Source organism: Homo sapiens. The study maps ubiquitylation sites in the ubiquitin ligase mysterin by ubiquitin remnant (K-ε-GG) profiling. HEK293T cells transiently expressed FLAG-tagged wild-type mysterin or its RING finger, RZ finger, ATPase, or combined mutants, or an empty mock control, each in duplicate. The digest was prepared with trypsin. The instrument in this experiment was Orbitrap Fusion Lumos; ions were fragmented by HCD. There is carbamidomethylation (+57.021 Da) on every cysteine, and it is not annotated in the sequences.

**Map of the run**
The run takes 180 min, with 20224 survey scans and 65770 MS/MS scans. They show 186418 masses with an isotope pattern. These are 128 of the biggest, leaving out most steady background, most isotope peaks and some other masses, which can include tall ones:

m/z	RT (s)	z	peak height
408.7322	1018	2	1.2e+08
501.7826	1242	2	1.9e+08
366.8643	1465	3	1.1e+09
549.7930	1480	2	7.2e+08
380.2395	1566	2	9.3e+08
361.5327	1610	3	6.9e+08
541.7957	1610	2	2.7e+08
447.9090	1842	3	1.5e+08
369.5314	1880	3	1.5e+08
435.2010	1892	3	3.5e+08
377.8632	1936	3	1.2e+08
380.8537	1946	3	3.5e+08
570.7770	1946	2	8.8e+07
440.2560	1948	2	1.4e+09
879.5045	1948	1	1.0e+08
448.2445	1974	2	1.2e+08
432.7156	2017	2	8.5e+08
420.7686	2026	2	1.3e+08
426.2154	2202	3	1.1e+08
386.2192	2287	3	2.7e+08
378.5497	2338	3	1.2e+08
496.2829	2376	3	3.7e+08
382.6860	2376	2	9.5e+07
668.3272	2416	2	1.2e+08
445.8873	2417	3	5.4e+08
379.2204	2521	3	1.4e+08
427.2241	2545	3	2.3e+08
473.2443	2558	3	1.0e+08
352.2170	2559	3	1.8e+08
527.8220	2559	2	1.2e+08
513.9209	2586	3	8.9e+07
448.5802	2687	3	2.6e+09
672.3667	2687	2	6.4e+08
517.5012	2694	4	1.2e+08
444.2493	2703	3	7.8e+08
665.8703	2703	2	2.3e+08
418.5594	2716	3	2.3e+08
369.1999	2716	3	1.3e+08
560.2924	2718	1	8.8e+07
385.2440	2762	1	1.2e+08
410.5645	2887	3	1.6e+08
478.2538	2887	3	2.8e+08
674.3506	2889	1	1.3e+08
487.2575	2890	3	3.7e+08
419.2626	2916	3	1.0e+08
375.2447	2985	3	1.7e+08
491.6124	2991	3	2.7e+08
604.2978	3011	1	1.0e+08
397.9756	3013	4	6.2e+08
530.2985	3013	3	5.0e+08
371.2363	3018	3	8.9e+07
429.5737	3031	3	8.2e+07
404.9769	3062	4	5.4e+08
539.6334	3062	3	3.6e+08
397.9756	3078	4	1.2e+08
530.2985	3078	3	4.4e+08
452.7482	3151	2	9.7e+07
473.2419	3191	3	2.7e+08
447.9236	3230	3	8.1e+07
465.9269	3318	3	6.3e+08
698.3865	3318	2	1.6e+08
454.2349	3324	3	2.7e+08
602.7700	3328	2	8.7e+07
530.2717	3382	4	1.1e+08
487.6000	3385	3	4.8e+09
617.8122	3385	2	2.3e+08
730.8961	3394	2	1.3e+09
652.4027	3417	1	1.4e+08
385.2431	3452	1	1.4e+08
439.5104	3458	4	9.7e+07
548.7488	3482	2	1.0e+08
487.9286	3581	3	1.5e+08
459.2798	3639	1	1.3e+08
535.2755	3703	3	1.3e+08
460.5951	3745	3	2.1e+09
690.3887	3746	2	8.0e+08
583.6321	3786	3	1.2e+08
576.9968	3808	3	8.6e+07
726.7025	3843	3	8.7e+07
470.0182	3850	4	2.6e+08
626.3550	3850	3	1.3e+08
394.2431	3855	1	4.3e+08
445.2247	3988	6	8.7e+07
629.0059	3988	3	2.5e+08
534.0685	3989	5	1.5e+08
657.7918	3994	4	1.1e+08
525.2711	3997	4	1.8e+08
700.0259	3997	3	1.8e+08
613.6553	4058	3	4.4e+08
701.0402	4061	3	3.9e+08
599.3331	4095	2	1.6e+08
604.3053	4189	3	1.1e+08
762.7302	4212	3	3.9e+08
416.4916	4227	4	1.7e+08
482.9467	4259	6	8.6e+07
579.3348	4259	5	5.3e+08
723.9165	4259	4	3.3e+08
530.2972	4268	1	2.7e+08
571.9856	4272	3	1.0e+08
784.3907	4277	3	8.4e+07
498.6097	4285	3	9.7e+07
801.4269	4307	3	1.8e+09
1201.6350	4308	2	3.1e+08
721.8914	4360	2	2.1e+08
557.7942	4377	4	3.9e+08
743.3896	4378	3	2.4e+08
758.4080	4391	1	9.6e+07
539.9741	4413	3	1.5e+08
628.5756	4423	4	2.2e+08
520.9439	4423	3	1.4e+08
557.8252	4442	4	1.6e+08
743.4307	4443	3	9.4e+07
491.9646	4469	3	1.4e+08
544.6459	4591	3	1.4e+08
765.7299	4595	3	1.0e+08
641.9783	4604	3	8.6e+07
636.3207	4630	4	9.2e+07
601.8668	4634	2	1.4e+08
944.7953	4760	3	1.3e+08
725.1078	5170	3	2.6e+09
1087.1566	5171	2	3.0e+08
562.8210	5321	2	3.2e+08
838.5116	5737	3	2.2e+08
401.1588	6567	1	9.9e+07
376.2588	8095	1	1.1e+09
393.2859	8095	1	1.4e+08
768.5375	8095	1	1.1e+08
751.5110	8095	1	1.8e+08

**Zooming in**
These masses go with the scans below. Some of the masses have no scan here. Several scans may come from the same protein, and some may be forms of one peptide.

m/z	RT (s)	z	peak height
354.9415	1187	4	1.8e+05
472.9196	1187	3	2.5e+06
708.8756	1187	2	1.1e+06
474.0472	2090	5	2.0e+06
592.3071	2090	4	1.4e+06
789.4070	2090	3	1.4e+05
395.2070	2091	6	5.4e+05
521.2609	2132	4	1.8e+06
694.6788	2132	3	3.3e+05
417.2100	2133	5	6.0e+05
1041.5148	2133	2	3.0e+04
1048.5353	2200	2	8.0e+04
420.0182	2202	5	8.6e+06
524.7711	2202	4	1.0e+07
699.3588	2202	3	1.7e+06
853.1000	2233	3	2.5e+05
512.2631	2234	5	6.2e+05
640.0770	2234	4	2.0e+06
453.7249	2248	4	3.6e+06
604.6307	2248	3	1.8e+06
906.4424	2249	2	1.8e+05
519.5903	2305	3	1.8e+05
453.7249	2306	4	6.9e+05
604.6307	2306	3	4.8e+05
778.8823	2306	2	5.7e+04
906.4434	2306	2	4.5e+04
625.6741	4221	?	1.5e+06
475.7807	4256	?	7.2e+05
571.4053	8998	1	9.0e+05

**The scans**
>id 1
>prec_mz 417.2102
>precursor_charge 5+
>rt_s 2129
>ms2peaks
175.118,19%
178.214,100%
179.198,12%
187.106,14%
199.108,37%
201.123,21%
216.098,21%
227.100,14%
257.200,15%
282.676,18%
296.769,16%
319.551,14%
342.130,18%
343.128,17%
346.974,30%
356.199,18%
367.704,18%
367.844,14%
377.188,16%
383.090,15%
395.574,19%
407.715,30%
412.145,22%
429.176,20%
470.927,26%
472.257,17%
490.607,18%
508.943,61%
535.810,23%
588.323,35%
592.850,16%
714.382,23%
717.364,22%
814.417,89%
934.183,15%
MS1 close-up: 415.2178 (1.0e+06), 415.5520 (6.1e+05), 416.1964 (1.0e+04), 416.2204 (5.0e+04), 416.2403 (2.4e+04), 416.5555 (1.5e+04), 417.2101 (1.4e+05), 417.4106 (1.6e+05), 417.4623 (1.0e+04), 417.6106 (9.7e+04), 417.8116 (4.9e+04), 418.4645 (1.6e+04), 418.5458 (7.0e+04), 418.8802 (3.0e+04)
Assignments:
175.118  y1+ +R
588.323  y4+ +GK[+114.0429]N
717.364  y5+ +E
814.417  y6+ +P
407.715  y6++
535.810  y8++ +KK
714.382  y11++ +EDL
508.943  y12+++ +P
429.176  b4+
412.145  b4-NH3+
216.098  a2+
257.200  internal KK
342.130  internal PED
Best candidate: NEQGEPEDLKKPEGK[+114.0429]NR, 0.99
Source protein: E3 ubiquitin-protein ligase RNF213 (RNF213, Q63HN8)

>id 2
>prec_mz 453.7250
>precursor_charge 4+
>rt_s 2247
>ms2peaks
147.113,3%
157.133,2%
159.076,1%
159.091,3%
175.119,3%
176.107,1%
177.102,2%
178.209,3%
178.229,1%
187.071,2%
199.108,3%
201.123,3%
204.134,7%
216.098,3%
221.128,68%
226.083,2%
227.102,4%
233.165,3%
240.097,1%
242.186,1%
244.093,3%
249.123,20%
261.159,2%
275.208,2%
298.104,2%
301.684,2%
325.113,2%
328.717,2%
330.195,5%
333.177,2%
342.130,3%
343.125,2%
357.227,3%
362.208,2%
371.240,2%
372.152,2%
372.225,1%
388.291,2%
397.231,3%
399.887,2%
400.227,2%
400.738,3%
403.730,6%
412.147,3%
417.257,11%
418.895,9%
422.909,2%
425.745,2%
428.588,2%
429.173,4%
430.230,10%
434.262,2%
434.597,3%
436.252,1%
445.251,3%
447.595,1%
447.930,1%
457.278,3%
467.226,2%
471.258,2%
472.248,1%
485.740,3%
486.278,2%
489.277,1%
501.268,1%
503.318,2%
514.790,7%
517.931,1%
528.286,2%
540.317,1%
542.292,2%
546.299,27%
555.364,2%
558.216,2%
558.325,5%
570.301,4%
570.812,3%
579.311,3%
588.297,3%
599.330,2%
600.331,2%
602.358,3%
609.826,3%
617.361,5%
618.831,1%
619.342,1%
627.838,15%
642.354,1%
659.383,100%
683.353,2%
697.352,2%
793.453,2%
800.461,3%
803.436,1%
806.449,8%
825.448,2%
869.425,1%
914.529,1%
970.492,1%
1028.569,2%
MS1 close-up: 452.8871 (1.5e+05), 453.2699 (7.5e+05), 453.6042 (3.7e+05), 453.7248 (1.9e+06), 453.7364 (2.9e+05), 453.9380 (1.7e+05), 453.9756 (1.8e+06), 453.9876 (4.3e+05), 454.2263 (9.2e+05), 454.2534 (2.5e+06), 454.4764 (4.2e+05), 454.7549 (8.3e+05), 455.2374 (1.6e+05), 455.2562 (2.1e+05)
Compared with scan 1, this peptide measures about 270.14 Da lighter. Recurring here: that scan's b4+. Shifted by that mass, divided by the ion's charge: scan 1's y8++ to 400.738 (y6++ here), y11++ to 579.311 (y9++ here), y12+++ to 418.895 (y10+++ here).
Assignments:
147.113  y1+ +K
204.134  y2+ +G
333.177  y3+ +E
430.230  y4+ +P
558.325  y5+ +K
800.461  y6+ +K[+114.0429]
400.738  y6++
457.278  y7++ +L
1028.569  y8+ +D
514.790  y8++
579.311  y9++ +E
627.838  y10++ +P
418.895  y10+++
244.093  b2+ +NE
372.152  b3+ +Q
429.173  b4+ +G
558.216  b5+ +E
540.317  y5-H2O+
570.301  y9-H2O++
618.831  y10-H2O++
683.353  y11-H2O++
226.083  b2-H2O+
412.147  b4-NH3+
216.098  a2+
342.130  internal PED
471.258  internal DLK[+114.0429]
697.352  internal PEDLK[+114.0429]
825.448  internal PEDLK[+114.0429]K
Best candidate: NEQGEPEDLK[+114.0429]KPEGK, 0.98
Source protein: E3 ubiquitin-protein ligase RNF213 (RNF213, Q63HN8)

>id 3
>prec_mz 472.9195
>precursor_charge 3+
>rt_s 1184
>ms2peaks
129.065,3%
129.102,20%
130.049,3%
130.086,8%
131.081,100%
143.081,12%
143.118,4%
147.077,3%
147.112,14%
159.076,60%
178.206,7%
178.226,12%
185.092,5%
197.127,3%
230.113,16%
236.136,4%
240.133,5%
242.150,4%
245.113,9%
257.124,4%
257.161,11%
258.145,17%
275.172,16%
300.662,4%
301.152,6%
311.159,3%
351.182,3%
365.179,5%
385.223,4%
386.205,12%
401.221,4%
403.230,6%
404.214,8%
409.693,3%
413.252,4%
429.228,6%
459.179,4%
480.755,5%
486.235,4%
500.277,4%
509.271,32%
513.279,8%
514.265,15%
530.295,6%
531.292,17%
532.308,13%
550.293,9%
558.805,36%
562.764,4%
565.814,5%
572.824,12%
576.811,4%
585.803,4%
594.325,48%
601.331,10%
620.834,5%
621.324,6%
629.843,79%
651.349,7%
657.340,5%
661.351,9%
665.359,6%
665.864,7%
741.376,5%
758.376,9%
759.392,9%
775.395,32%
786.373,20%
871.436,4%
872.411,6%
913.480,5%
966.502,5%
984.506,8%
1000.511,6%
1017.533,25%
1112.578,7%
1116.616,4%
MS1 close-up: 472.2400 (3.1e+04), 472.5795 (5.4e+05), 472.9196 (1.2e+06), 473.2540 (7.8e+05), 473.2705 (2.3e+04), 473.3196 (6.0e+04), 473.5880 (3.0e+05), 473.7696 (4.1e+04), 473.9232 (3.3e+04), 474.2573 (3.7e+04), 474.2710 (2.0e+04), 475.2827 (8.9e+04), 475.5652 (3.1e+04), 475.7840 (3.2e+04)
Assignments:
147.112  y1+ +K
275.172  y2+ +Q
404.214  y3+ +E
532.308  y4+ +K
661.351  y5+ +E
775.395  y6+ +N
1017.533  y7+ +K[+114.0429]
509.271  y7++
558.805  y8++ +V
594.325  y9++ +A
629.843  y10++ +A
665.359  y11++ +A
159.076  b2+ +SA
230.113  b3+ +A
301.152  b4+ +A
129.102  y1-H2O+
130.086  y1-NH3+
257.161  y2-H2O+
258.145  y2-NH3+
386.205  y3-H2O+
758.376  y6-NH3+
1000.511  y7-NH3+
550.293  y8-NH3++
585.803  y9-NH3++
620.834  y10-H2O++
621.324  y10-NH3++
131.081  a2+
143.081  internal AA
242.150  internal AAV
413.252  internal AVK[+114.0429]
665.864  y11++ iso1
Best candidate: SAAAVK[+114.0429]NEKEQK, 0.99
Source protein: E3 ubiquitin-protein ligase RNF213 (RNF213, Q63HN8)

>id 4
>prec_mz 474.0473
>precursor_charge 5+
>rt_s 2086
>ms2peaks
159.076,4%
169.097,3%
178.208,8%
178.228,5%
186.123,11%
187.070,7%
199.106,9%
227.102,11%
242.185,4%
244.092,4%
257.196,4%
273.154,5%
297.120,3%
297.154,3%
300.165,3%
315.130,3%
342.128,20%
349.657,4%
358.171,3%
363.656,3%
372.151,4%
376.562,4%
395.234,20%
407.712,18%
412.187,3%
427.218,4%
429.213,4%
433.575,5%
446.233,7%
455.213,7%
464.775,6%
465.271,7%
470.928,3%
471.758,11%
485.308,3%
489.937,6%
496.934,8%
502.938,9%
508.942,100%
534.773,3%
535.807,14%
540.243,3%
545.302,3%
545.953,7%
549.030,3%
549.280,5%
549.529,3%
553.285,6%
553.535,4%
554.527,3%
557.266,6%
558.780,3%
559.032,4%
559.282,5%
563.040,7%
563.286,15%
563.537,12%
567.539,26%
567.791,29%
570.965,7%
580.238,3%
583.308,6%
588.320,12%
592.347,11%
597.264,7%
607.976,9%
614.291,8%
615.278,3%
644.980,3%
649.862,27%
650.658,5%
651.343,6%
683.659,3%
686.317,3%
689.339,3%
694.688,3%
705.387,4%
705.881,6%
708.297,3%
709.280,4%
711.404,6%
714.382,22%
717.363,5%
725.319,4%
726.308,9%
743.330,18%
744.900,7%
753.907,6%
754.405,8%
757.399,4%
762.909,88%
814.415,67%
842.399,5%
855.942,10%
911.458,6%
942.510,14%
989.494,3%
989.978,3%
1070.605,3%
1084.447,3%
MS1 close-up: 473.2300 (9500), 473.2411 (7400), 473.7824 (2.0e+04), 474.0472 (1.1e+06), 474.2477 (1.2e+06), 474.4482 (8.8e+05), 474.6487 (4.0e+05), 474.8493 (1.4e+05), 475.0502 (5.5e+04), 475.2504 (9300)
Against scan 1, this peptide measures about 284.19 Da heavier. The peaks in common include that scan's y4+, y5+, y6+, y6++, y8++, y11++ and y12+++.
Assignments:
588.320  y4+
717.363  y5+ +E
814.415  y6+ +P
407.712  y6++
942.510  y7+ +K
471.758  y7++
1070.605  y8+ +K
535.807  y8++
592.347  y9++ +L
395.234  y9+++
649.862  y10++ +D
433.575  y10+++
714.382  y11++ +E
762.909  y12++ +P
508.942  y12+++
855.942  y14++ +GE
570.965  y14+++
842.399  b8+
753.907  y12-H2O++
911.458  y15-NH3++
257.196  a3+
159.076  internal GE-CO
186.123  internal GK
187.070  internal GE
199.106  internal EP-CO
227.102  internal EP
242.185  internal LK
244.092  internal NE
297.120  internal EQG-H2O
300.165  internal GK[+114.0429]
315.130  internal EQG
342.128  internal PED
372.151  internal NEQ
455.213  internal PEDL
485.308  internal DLKK
583.308  internal PEDLK
711.404  internal PEDLKK
754.405  y12-H2O++ iso1
Best candidate: VGKNEQGEPEDLKKPEGK[+114.0429]NR, 0.99
Source protein: E3 ubiquitin-protein ligase RNF213 (RNF213, Q63HN8)

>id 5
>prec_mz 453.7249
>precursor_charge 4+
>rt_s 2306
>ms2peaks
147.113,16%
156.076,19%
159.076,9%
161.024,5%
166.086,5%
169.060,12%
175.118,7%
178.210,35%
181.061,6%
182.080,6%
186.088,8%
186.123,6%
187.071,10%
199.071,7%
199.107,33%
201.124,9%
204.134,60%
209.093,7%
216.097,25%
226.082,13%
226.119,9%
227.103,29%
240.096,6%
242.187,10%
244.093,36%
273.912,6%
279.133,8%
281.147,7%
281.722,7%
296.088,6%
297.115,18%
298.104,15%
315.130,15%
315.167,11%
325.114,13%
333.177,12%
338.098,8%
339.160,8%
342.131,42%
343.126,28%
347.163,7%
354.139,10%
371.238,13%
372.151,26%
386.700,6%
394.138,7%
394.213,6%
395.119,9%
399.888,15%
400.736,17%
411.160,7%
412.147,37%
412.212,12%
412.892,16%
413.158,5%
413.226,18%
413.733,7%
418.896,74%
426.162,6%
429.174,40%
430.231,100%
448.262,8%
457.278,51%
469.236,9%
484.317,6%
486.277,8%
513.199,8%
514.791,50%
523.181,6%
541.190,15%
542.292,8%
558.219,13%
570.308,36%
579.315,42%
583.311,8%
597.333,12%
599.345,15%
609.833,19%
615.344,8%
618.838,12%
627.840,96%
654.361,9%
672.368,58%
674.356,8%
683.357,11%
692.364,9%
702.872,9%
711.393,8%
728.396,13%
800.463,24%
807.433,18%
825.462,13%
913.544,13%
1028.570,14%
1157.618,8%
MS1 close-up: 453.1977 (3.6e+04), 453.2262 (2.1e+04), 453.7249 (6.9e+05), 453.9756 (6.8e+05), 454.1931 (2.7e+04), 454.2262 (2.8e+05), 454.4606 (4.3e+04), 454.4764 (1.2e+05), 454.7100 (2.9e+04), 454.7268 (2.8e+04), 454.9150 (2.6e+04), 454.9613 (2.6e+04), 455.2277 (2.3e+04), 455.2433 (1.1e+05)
Same precursor as scan 2. A modification may sit on another residue here, which would move the fragments between the two sites. Shared peaks include that scan's y6+, y6++, y7++, y8+, y8++, y9++, y10++ and y10+++.
Assignments:
147.113  y1+ +K
204.134  y2+ +G
333.177  y3+ +E
430.231  y4+ +P
672.368  y5+ +K[+114.0429]
800.463  y6+ +K
400.736  y6++
913.544  y7+ +L
457.278  y7++
1028.570  y8+ +D
514.791  y8++
1157.618  y9+ +E
579.315  y9++
627.840  y10++ +P
418.896  y10+++
692.364  y11++ +E
244.093  b2+ +NE
372.151  b3+ +Q
429.174  b4+ +G
558.219  b5+ +E
186.123  y2-H2O+
315.167  y3-H2O+
654.361  y5-H2O+
570.308  y9-H2O++
618.838  y10-H2O++
683.357  y11-H2O++
226.082  b2-H2O+
354.139  b3-H2O+
411.160  b4-H2O+
412.147  b4-NH3+
541.190  b5-NH3+
216.097  a2+
159.076  internal GE-CO
169.060  internal GE-H2O
186.088  internal QG
187.071  internal GE
199.107  internal EP-CO
209.093  internal EP-H2O
227.103  internal EP
242.187  internal LK
315.130  internal EQG
342.131  internal PED
371.238  internal KK[+114.0429]
583.311  internal PEDLK
597.333  internal KK[+114.0429]PE
Best candidate: NEQGEPEDLKK[+114.0429]PEGK, 0.95
Source protein: E3 ubiquitin-protein ligase RNF213 (RNF213, Q63HN8)

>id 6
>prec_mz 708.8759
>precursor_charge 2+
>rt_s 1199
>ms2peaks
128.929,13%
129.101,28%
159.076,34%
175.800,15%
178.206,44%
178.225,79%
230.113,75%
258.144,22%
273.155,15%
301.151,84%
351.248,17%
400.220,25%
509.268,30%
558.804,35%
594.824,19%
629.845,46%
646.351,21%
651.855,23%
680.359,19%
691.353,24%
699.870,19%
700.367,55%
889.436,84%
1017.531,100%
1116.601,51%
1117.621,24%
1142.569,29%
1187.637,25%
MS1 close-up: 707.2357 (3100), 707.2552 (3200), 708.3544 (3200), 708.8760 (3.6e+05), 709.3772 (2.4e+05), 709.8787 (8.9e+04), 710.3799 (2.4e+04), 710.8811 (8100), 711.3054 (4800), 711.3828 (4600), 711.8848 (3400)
Same neutral mass as scan 3, in a different charge state and at about the same time. A modification may sit on another residue here, which would move the fragments between the two sites. Recurring here: scan 3's b2+, b3+, b4+, y7+, y7++, y8++ and y10++.
Assignments:
646.351  y4+
889.436  y6+ +NE
1017.531  y7+ +K
509.268  y7++
1116.601  y8+ +V
558.804  y8++
1187.637  y9+ +A
629.845  y10++ +A
159.076  b2+ +SA
230.113  b3+ +A
301.151  b4+ +A
400.220  b5+ +V
1142.569  b10+
129.101  y1-H2O+
258.144  y2-NH3+
273.155  a4+
699.870  precursor-H2O++
700.367  precursor-NH3++
Best candidate: SAAAVKNEK[+114.0429]EQK, 0.99
Source protein: E3 ubiquitin-protein ligase RNF213 (RNF213, Q63HN8)

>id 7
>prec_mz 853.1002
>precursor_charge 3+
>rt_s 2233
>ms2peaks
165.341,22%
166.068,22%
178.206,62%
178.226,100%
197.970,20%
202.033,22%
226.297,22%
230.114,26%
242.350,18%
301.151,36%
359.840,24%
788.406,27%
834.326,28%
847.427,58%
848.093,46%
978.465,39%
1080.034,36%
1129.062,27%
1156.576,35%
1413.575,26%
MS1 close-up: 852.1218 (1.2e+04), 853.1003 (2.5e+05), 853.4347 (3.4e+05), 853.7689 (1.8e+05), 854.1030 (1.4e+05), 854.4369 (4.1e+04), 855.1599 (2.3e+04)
Assignments:
788.406  y7+
1129.062  y18++
230.114  b3+ +SAA
301.151  b4+ +A
1156.576  b11+
978.465  b17++
847.427  precursor-NH3+++
Best candidate: SAAAVKNEKEQK[+114.0429]NQEADVQEVK, 0.25; or SAAAVK[+114.0429]NEKEQKNQEADVQEVK, 0.20; or SAAAVKNEK[+114.0429]EQKNQEADVQEVK, 0.15
The peaks do not settle the modification site.
Source protein: E3 ubiquitin-protein ligase RNF213 (RNF213, Q63HN8), if the peptide is right

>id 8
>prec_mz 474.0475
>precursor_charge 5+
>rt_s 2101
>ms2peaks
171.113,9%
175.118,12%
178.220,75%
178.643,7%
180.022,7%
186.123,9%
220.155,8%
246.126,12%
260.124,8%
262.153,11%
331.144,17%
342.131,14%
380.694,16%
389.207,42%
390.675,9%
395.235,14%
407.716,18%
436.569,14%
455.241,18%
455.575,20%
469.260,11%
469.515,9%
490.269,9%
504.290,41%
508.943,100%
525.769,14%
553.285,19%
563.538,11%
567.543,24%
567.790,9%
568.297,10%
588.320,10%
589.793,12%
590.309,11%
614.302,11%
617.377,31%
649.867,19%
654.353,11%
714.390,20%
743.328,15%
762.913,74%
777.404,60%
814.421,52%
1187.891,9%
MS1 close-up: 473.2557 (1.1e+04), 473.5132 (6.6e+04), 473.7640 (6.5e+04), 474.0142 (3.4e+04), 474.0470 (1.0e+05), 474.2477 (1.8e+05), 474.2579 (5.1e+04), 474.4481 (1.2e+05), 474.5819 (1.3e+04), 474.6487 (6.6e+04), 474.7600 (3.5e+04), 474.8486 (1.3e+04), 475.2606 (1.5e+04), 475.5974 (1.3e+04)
Same precursor as scan 4 and at about the same time. Recurring here: that scan's y4+, y6+, y6++, y9+++, y10++, y11++, y12++ and y12+++.
Assignments:
175.118  y1+ +R
588.320  y4+ +GK[+114.0429]N
814.421  y6+ +PE
407.716  y6++
395.235  y9+++ +LKK
649.867  y10++ +D
714.390  y11++ +E
762.913  y12++ +P
508.943  y12+++
342.131  internal PED
Best candidate: VGKNEQGEPEDLKKPEGK[+114.0429]NR, 0.90
Source protein: E3 ubiquitin-protein ligase RNF213 (RNF213, Q63HN8)

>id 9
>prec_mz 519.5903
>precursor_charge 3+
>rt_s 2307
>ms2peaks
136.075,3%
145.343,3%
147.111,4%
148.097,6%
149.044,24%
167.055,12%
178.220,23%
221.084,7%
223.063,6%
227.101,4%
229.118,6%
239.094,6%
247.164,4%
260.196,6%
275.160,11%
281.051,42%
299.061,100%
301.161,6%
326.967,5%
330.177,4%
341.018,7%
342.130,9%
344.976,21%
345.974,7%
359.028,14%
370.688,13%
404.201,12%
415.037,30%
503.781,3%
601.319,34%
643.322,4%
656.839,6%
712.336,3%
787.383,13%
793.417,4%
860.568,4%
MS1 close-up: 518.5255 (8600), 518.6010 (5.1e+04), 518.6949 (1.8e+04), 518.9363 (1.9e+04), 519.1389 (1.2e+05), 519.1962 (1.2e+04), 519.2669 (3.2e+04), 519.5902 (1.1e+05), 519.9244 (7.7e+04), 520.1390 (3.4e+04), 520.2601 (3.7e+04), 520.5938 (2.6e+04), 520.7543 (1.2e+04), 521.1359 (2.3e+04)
Assignments:
147.111  y1+ +K
260.196  y2+ +L
601.319  y5+ +PED
301.161  y5++
787.383  y7+ +GE
Best candidate: VGK[+114.0429]NEQGEPEDLK, 0.90
Source protein: E3 ubiquitin-protein ligase RNF213 (RNF213, Q63HN8)

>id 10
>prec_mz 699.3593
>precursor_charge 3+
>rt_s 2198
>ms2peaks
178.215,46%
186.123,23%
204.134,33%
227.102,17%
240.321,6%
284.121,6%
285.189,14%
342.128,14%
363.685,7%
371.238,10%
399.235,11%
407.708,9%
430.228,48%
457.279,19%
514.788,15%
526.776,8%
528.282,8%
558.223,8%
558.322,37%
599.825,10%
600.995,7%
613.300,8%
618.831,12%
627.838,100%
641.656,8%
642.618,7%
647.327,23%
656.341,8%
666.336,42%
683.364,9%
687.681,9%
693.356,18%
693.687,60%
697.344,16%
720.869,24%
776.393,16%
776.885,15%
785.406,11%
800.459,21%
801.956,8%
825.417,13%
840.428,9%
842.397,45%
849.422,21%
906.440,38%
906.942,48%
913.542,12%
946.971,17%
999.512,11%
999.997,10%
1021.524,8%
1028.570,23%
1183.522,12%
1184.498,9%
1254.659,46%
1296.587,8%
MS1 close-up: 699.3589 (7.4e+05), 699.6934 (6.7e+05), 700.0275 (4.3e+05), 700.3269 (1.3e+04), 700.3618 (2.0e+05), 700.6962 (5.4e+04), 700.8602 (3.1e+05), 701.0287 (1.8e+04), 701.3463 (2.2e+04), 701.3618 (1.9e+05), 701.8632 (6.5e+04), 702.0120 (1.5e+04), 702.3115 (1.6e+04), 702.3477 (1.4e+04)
Against scan 4, this peptide measures about 270.14 Da lighter. Shared peaks include scan 4's b8+. Shifted by that mass, divided by the ion's charge: that scan's y8+ to 800.459 (y6+ here), y9++ to 457.279 (y7++ here), y10++ to 514.788 (y8++ here), y12++ to 627.838 (y10++ here), y14++ to 720.869 (y12++ here).
Assignments:
204.134  y2+ +GK
430.228  y4+ +PE
558.322  y5+ +K
800.459  y6+ +K[+114.0429]
913.542  y7+ +L
457.279  y7++
1028.570  y8+ +D
514.788  y8++
1254.659  y10+ +PE
627.838  y10++
720.869  y12++ +GE
849.422  y14++ +EQ
906.440  y15++ +N
647.327  y16+++ +K
666.336  y17+++ +G
285.189  b3+ +VGK
399.235  b4+ +N
528.282  b5+ +E
656.341  b6+ +Q
842.397  b8+ +GE
1183.522  b11+ +PED
1296.587  b12+ +L
946.971  b16++
186.123  y2-H2O+
618.831  y10-H2O++
776.393  y13-NH3++
825.417  b14-NH3++
371.238  a4+
693.356  precursor-H2O+++
693.687  precursor-NH3+++
227.102  internal EP
284.121  internal GEP
342.128  internal PED
906.942  y15++ iso1
Best candidate: VGKNEQGEPEDLK[+114.0429]KPEGK, 0.95
Source protein: E3 ubiquitin-protein ligase RNF213 (RNF213, Q63HN8)

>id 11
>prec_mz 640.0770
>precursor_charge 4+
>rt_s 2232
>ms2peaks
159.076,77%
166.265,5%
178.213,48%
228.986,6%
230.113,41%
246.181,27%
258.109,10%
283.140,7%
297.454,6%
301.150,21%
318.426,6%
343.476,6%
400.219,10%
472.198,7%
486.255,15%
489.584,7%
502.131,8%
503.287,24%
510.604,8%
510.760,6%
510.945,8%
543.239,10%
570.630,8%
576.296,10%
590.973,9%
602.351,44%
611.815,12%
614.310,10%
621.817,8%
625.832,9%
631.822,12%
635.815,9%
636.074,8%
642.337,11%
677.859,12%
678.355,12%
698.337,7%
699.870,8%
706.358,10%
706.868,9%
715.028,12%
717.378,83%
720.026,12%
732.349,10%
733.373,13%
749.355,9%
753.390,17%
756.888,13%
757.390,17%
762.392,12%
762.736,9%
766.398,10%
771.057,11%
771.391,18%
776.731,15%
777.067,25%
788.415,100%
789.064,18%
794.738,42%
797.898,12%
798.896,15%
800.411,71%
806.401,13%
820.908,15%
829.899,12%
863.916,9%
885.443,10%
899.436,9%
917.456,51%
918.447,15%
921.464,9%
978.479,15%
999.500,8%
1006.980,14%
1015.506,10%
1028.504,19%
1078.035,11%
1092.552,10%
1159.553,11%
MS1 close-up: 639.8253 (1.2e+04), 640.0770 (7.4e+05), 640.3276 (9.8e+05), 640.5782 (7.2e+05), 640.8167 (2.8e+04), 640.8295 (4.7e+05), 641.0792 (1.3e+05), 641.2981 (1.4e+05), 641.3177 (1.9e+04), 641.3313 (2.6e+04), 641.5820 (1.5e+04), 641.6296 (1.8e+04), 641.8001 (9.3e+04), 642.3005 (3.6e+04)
Relative to scan 6, this peptide measures about 1140.54 Da heavier. Recurring here: that scan's b2+, b3+, b4+ and b5+.
Assignments:
246.181  y2+ +VK
503.287  y4+ +QE
602.351  y5+ +V
717.378  y6+ +D
788.415  y7+ +A
917.456  y8+ +E
1159.553  y10+ +NQ
829.899  y13++ +EQK[+114.0429]
720.026  y17+++
776.731  y19+++ +AV
800.411  y20+++ +A
159.076  b2+ +SA
230.113  b3+ +A
301.150  b4+ +A
400.219  b5+ +V
771.391  b8+ +KNE
699.870  b12++
756.888  b13++ +N
885.443  b15++ +QE
614.310  b16+++ +A
978.479  b17++ +D
486.255  y4-NH3+
899.436  y8-H2O+
1006.980  y16-NH3++
283.140  b4-H2O+
753.390  b8-H2O+
635.815  precursor-NH3++++
258.109  internal EQ
757.390  b13++ iso1
777.067  y19+++ iso1
Best candidate: SAAAVKNEKEQK[+114.0429]NQEADVQEVK, 0.75; or SAAAVKNEK[+114.0429]EQKNQEADVQEVK, 0.20
The peaks do not settle the modification site.
Source protein: E3 ubiquitin-protein ligase RNF213 (RNF213, Q63HN8)

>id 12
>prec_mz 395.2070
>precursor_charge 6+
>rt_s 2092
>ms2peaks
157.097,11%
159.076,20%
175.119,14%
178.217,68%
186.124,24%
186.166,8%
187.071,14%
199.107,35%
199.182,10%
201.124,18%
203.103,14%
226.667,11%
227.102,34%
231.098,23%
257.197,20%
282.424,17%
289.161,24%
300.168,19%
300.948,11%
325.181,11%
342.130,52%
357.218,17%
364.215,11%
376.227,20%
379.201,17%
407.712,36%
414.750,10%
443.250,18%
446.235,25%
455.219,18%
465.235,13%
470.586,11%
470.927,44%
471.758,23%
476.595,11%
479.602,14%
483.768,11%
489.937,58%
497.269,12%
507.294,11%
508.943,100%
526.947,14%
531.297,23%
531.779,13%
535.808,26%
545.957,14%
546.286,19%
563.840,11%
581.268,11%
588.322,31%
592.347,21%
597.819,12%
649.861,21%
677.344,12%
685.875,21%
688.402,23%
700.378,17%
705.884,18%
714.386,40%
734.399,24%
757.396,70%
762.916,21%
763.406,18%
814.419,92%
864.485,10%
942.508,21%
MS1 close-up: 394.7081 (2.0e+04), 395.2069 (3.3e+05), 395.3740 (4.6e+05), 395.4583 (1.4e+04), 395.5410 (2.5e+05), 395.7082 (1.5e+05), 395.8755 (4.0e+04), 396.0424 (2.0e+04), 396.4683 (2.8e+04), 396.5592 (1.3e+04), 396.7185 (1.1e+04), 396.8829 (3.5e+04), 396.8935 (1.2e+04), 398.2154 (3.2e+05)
The same neutral mass as scan 4, in a different charge state and at about the same time. Shared peaks include scan 4's y7+, y7++, y8++, y9++, y10++, y11++, y12++ and y12+++.
Assignments:
175.119  y1+ +R
289.161  y2+ +N
531.297  y3+ +K[+114.0429]
588.322  y4+ +G
814.419  y6+ +PE
407.712  y6++
942.508  y7+ +K
471.758  y7++
535.808  y8++ +K
592.347  y9++ +L
649.861  y10++ +D
714.386  y11++ +E
476.595  y11+++
762.916  y12++ +P
508.943  y12+++
157.097  b2+ +VG
705.884  y11-NH3++
257.197  a3+
300.168  internal GKN
342.130  internal PED
Best candidate: VGKNEQGEPEDLKKPEGK[+114.0429]NR, 0.99
Source protein: E3 ubiquitin-protein ligase RNF213 (RNF213, Q63HN8)

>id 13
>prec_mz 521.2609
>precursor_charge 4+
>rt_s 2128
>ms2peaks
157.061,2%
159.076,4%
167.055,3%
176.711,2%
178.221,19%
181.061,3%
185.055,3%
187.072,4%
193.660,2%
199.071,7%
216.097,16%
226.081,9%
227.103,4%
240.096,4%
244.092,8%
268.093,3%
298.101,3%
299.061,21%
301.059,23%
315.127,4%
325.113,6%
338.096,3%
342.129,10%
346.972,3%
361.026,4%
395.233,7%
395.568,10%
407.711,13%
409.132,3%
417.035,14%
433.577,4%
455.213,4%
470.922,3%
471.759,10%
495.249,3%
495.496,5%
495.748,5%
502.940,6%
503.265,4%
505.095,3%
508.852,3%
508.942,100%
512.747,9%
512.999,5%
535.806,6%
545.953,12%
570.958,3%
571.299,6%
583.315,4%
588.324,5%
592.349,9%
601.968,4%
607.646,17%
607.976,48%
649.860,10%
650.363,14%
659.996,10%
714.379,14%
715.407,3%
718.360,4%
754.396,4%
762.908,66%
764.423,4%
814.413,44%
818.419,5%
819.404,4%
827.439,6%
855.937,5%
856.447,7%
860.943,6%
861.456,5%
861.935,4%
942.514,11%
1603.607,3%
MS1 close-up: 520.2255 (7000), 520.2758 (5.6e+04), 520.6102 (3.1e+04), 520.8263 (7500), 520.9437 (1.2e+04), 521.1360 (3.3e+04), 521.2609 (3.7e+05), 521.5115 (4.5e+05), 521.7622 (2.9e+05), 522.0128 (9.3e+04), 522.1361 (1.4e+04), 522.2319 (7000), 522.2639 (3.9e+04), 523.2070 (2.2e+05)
The same neutral mass as scan 1, in a different charge state and at about the same time. The peaks in common include that scan's y4+, y6+, y6++, y8++, y11++ and y12+++.
Assignments:
588.324  y4+
814.413  y6+ +PE
407.711  y6++
942.514  y7+ +K
471.759  y7++
535.806  y8++ +K
592.349  y9++ +L
395.233  y9+++
649.860  y10++ +D
433.577  y10+++
714.379  y11++ +E
762.908  y12++ +P
508.942  y12+++
827.439  y13++ +E
855.937  y14++ +G
570.958  y14+++
244.092  b2+ +NE
571.299  y4-NH3+
754.396  y12-NH3++
818.419  y13-H2O++
226.081  b2-H2O+
216.097  a2+
159.076  internal GE-CO
187.072  internal GE
227.103  internal EP
315.127  internal EQG
342.129  internal PED
455.213  internal PEDL
395.568  y9+++ iso1
650.363  y10++ iso1
Best candidate: NEQGEPEDLKKPEGK[+114.0429]NR, 0.99
Source protein: E3 ubiquitin-protein ligase RNF213 (RNF213, Q63HN8)

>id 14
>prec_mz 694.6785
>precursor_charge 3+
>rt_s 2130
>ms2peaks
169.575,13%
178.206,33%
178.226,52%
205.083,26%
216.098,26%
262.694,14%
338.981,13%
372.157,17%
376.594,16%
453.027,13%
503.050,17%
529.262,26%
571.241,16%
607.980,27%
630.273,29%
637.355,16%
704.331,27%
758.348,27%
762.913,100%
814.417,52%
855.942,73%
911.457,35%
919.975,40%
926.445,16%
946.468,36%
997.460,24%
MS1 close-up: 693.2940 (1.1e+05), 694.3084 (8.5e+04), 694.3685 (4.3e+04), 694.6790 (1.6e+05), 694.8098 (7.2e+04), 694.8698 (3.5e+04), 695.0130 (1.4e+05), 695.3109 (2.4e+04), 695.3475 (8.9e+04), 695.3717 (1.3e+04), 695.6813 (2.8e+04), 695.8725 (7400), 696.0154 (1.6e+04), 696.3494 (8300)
The same neutral mass as scan 13, in a different charge state and at about the same time. Shared peaks include scan 13's y6+, y12++ and y14++.
Assignments:
814.417  y6+
762.913  y12++
855.942  y14++ +GE
919.975  y15++ +Q
372.157  b3+ +NEQ
911.457  y15-NH3++
216.098  a2+
Best candidate: NEQGEPEDLKKPEGK[+114.0429]NR, 0.90
Source protein: E3 ubiquitin-protein ligase RNF213 (RNF213, Q63HN8)

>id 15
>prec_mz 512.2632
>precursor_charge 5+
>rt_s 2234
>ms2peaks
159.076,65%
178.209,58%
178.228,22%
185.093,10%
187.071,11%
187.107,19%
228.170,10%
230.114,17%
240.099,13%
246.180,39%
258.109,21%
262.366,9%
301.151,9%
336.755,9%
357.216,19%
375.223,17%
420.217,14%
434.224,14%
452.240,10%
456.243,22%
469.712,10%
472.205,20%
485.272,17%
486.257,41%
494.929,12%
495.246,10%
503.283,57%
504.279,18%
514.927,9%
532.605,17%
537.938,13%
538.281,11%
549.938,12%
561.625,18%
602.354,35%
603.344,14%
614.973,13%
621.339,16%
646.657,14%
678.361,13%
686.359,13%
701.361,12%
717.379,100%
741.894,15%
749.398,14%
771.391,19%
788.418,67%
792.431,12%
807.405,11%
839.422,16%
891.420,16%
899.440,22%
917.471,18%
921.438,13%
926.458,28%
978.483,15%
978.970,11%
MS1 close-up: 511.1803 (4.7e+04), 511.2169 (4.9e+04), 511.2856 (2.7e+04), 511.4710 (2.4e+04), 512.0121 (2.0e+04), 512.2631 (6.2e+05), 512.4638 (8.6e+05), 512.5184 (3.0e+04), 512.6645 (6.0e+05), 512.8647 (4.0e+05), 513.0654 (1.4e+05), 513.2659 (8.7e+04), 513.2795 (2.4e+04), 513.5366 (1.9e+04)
Assignments:
246.180  y2+ +VK
375.223  y3+ +E
503.283  y4+ +Q
602.354  y5+ +V
717.379  y6+ +D
788.418  y7+ +A
917.471  y8+ +E
701.361  y11++ +K[+114.0429]NQ
159.076  b2+ +SA
230.114  b3+ +A
301.151  b4+ +A
771.391  b8+
978.483  b17++
228.170  y2-H2O+
357.216  y3-H2O+
485.272  y4-H2O+
486.257  y4-NH3+
899.440  y8-H2O+
187.071  internal AD
240.099  internal EQ-H2O
258.109  internal EQ
456.243  internal VQEV
472.205  internal DVQE
Best candidate: SAAAVKNEKEQK[+114.0429]NQEADVQEVK, 0.45; or SAAAVKNEK[+114.0429]EQKNQEADVQEVK, 0.35; or SAAAVK[+114.0429]NEKEQKNQEADVQEVK, 0.15
The peaks do not settle the modification site.
Source protein: E3 ubiquitin-protein ligase RNF213 (RNF213, Q63HN8)

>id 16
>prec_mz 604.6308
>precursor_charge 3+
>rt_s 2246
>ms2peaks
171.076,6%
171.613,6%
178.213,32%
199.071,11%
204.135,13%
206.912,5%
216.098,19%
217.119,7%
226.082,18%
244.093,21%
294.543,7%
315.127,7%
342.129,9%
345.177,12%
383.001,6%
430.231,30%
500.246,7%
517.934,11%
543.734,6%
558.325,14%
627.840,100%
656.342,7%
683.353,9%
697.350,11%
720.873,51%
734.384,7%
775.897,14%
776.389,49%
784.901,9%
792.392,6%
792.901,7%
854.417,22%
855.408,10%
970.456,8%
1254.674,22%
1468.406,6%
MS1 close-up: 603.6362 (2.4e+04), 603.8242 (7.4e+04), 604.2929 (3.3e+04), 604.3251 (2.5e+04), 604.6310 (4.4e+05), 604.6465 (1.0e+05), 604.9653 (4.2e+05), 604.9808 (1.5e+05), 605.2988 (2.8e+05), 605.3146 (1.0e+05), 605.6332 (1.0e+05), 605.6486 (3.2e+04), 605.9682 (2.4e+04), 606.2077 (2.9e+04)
Same neutral mass as scan 5, in a different charge state. A modification may sit on another residue here, which would move the fragments between the two sites. Recurring here: scan 5's b2+, y2+, y4+ and y10++.
Assignments:
204.135  y2+ +GK
430.231  y4+ +PE
558.325  y5+ +K
1254.674  y10+
627.840  y10++
720.873  y12++ +GE
784.901  y13++ +Q
244.093  b2+ +NE
683.353  y11-H2O++
775.897  y13-H2O++
776.389  y13-NH3++
226.082  b2-H2O+
216.098  a2+
342.129  internal PED
697.350  internal PEDLK[+114.0429]
Best candidate: NEQGEPEDLK[+114.0429]KPEGK, 0.90
Source protein: E3 ubiquitin-protein ligase RNF213 (RNF213, Q63HN8)

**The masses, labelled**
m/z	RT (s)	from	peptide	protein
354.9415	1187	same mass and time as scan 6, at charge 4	SAAAVKNEK[+114.0429]EQK	RNF213
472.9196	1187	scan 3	SAAAVK[+114.0429]NEKEQK	RNF213
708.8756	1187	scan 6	SAAAVKNEK[+114.0429]EQK	RNF213
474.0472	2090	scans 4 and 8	VGKNEQGEPEDLKKPEGK[+114.0429]NR	RNF213
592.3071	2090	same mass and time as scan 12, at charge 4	VGKNEQGEPEDLKKPEGK[+114.0429]NR	RNF213
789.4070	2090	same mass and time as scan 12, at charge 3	VGKNEQGEPEDLKKPEGK[+114.0429]NR	RNF213
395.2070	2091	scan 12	VGKNEQGEPEDLKKPEGK[+114.0429]NR	RNF213
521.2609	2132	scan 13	NEQGEPEDLKKPEGK[+114.0429]NR	RNF213
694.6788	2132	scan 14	NEQGEPEDLKKPEGK[+114.0429]NR	RNF213
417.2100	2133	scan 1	NEQGEPEDLKKPEGK[+114.0429]NR	RNF213
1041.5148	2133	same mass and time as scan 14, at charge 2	NEQGEPEDLKKPEGK[+114.0429]NR	RNF213
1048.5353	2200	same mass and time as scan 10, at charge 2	VGKNEQGEPEDLK[+114.0429]KPEGK	RNF213
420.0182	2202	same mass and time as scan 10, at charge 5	VGKNEQGEPEDLK[+114.0429]KPEGK	RNF213
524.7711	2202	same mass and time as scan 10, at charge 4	VGKNEQGEPEDLK[+114.0429]KPEGK	RNF213
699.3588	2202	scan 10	VGKNEQGEPEDLK[+114.0429]KPEGK	RNF213
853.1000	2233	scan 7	SAAAVKNEKEQK[+114.0429]NQEADVQEVK (only a guess)	RNF213, if the peptide is right
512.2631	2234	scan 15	SAAAVKNEKEQK[+114.0429]NQEADVQEVK (site uncertain)	RNF213
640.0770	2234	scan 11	SAAAVKNEKEQK[+114.0429]NQEADVQEVK (site uncertain)	RNF213
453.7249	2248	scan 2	NEQGEPEDLK[+114.0429]KPEGK	RNF213
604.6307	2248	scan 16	NEQGEPEDLK[+114.0429]KPEGK	RNF213
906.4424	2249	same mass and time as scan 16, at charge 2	NEQGEPEDLK[+114.0429]KPEGK	RNF213
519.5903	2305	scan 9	VGK[+114.0429]NEQGEPEDLK	RNF213
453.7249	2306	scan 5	NEQGEPEDLKK[+114.0429]PEGK	RNF213
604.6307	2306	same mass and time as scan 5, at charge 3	NEQGEPEDLKK[+114.0429]PEGK	RNF213
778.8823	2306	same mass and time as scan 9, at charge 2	VGK[+114.0429]NEQGEPEDLK	RNF213
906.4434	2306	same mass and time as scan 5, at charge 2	NEQGEPEDLKK[+114.0429]PEGK	RNF213
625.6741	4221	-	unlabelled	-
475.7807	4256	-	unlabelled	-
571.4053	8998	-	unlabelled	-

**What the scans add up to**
- Scans 1, 2, 3, 4, 5, 6, 8, 9, 10, 11, 12, 13, 14, 15 and 16: 7 peptides of E3 ubiquitin-protein ligase RNF213 (RNF213, Q63HN8). These scans cover residues 328-369 of its 5207 residues. Scan 7 may belong here too.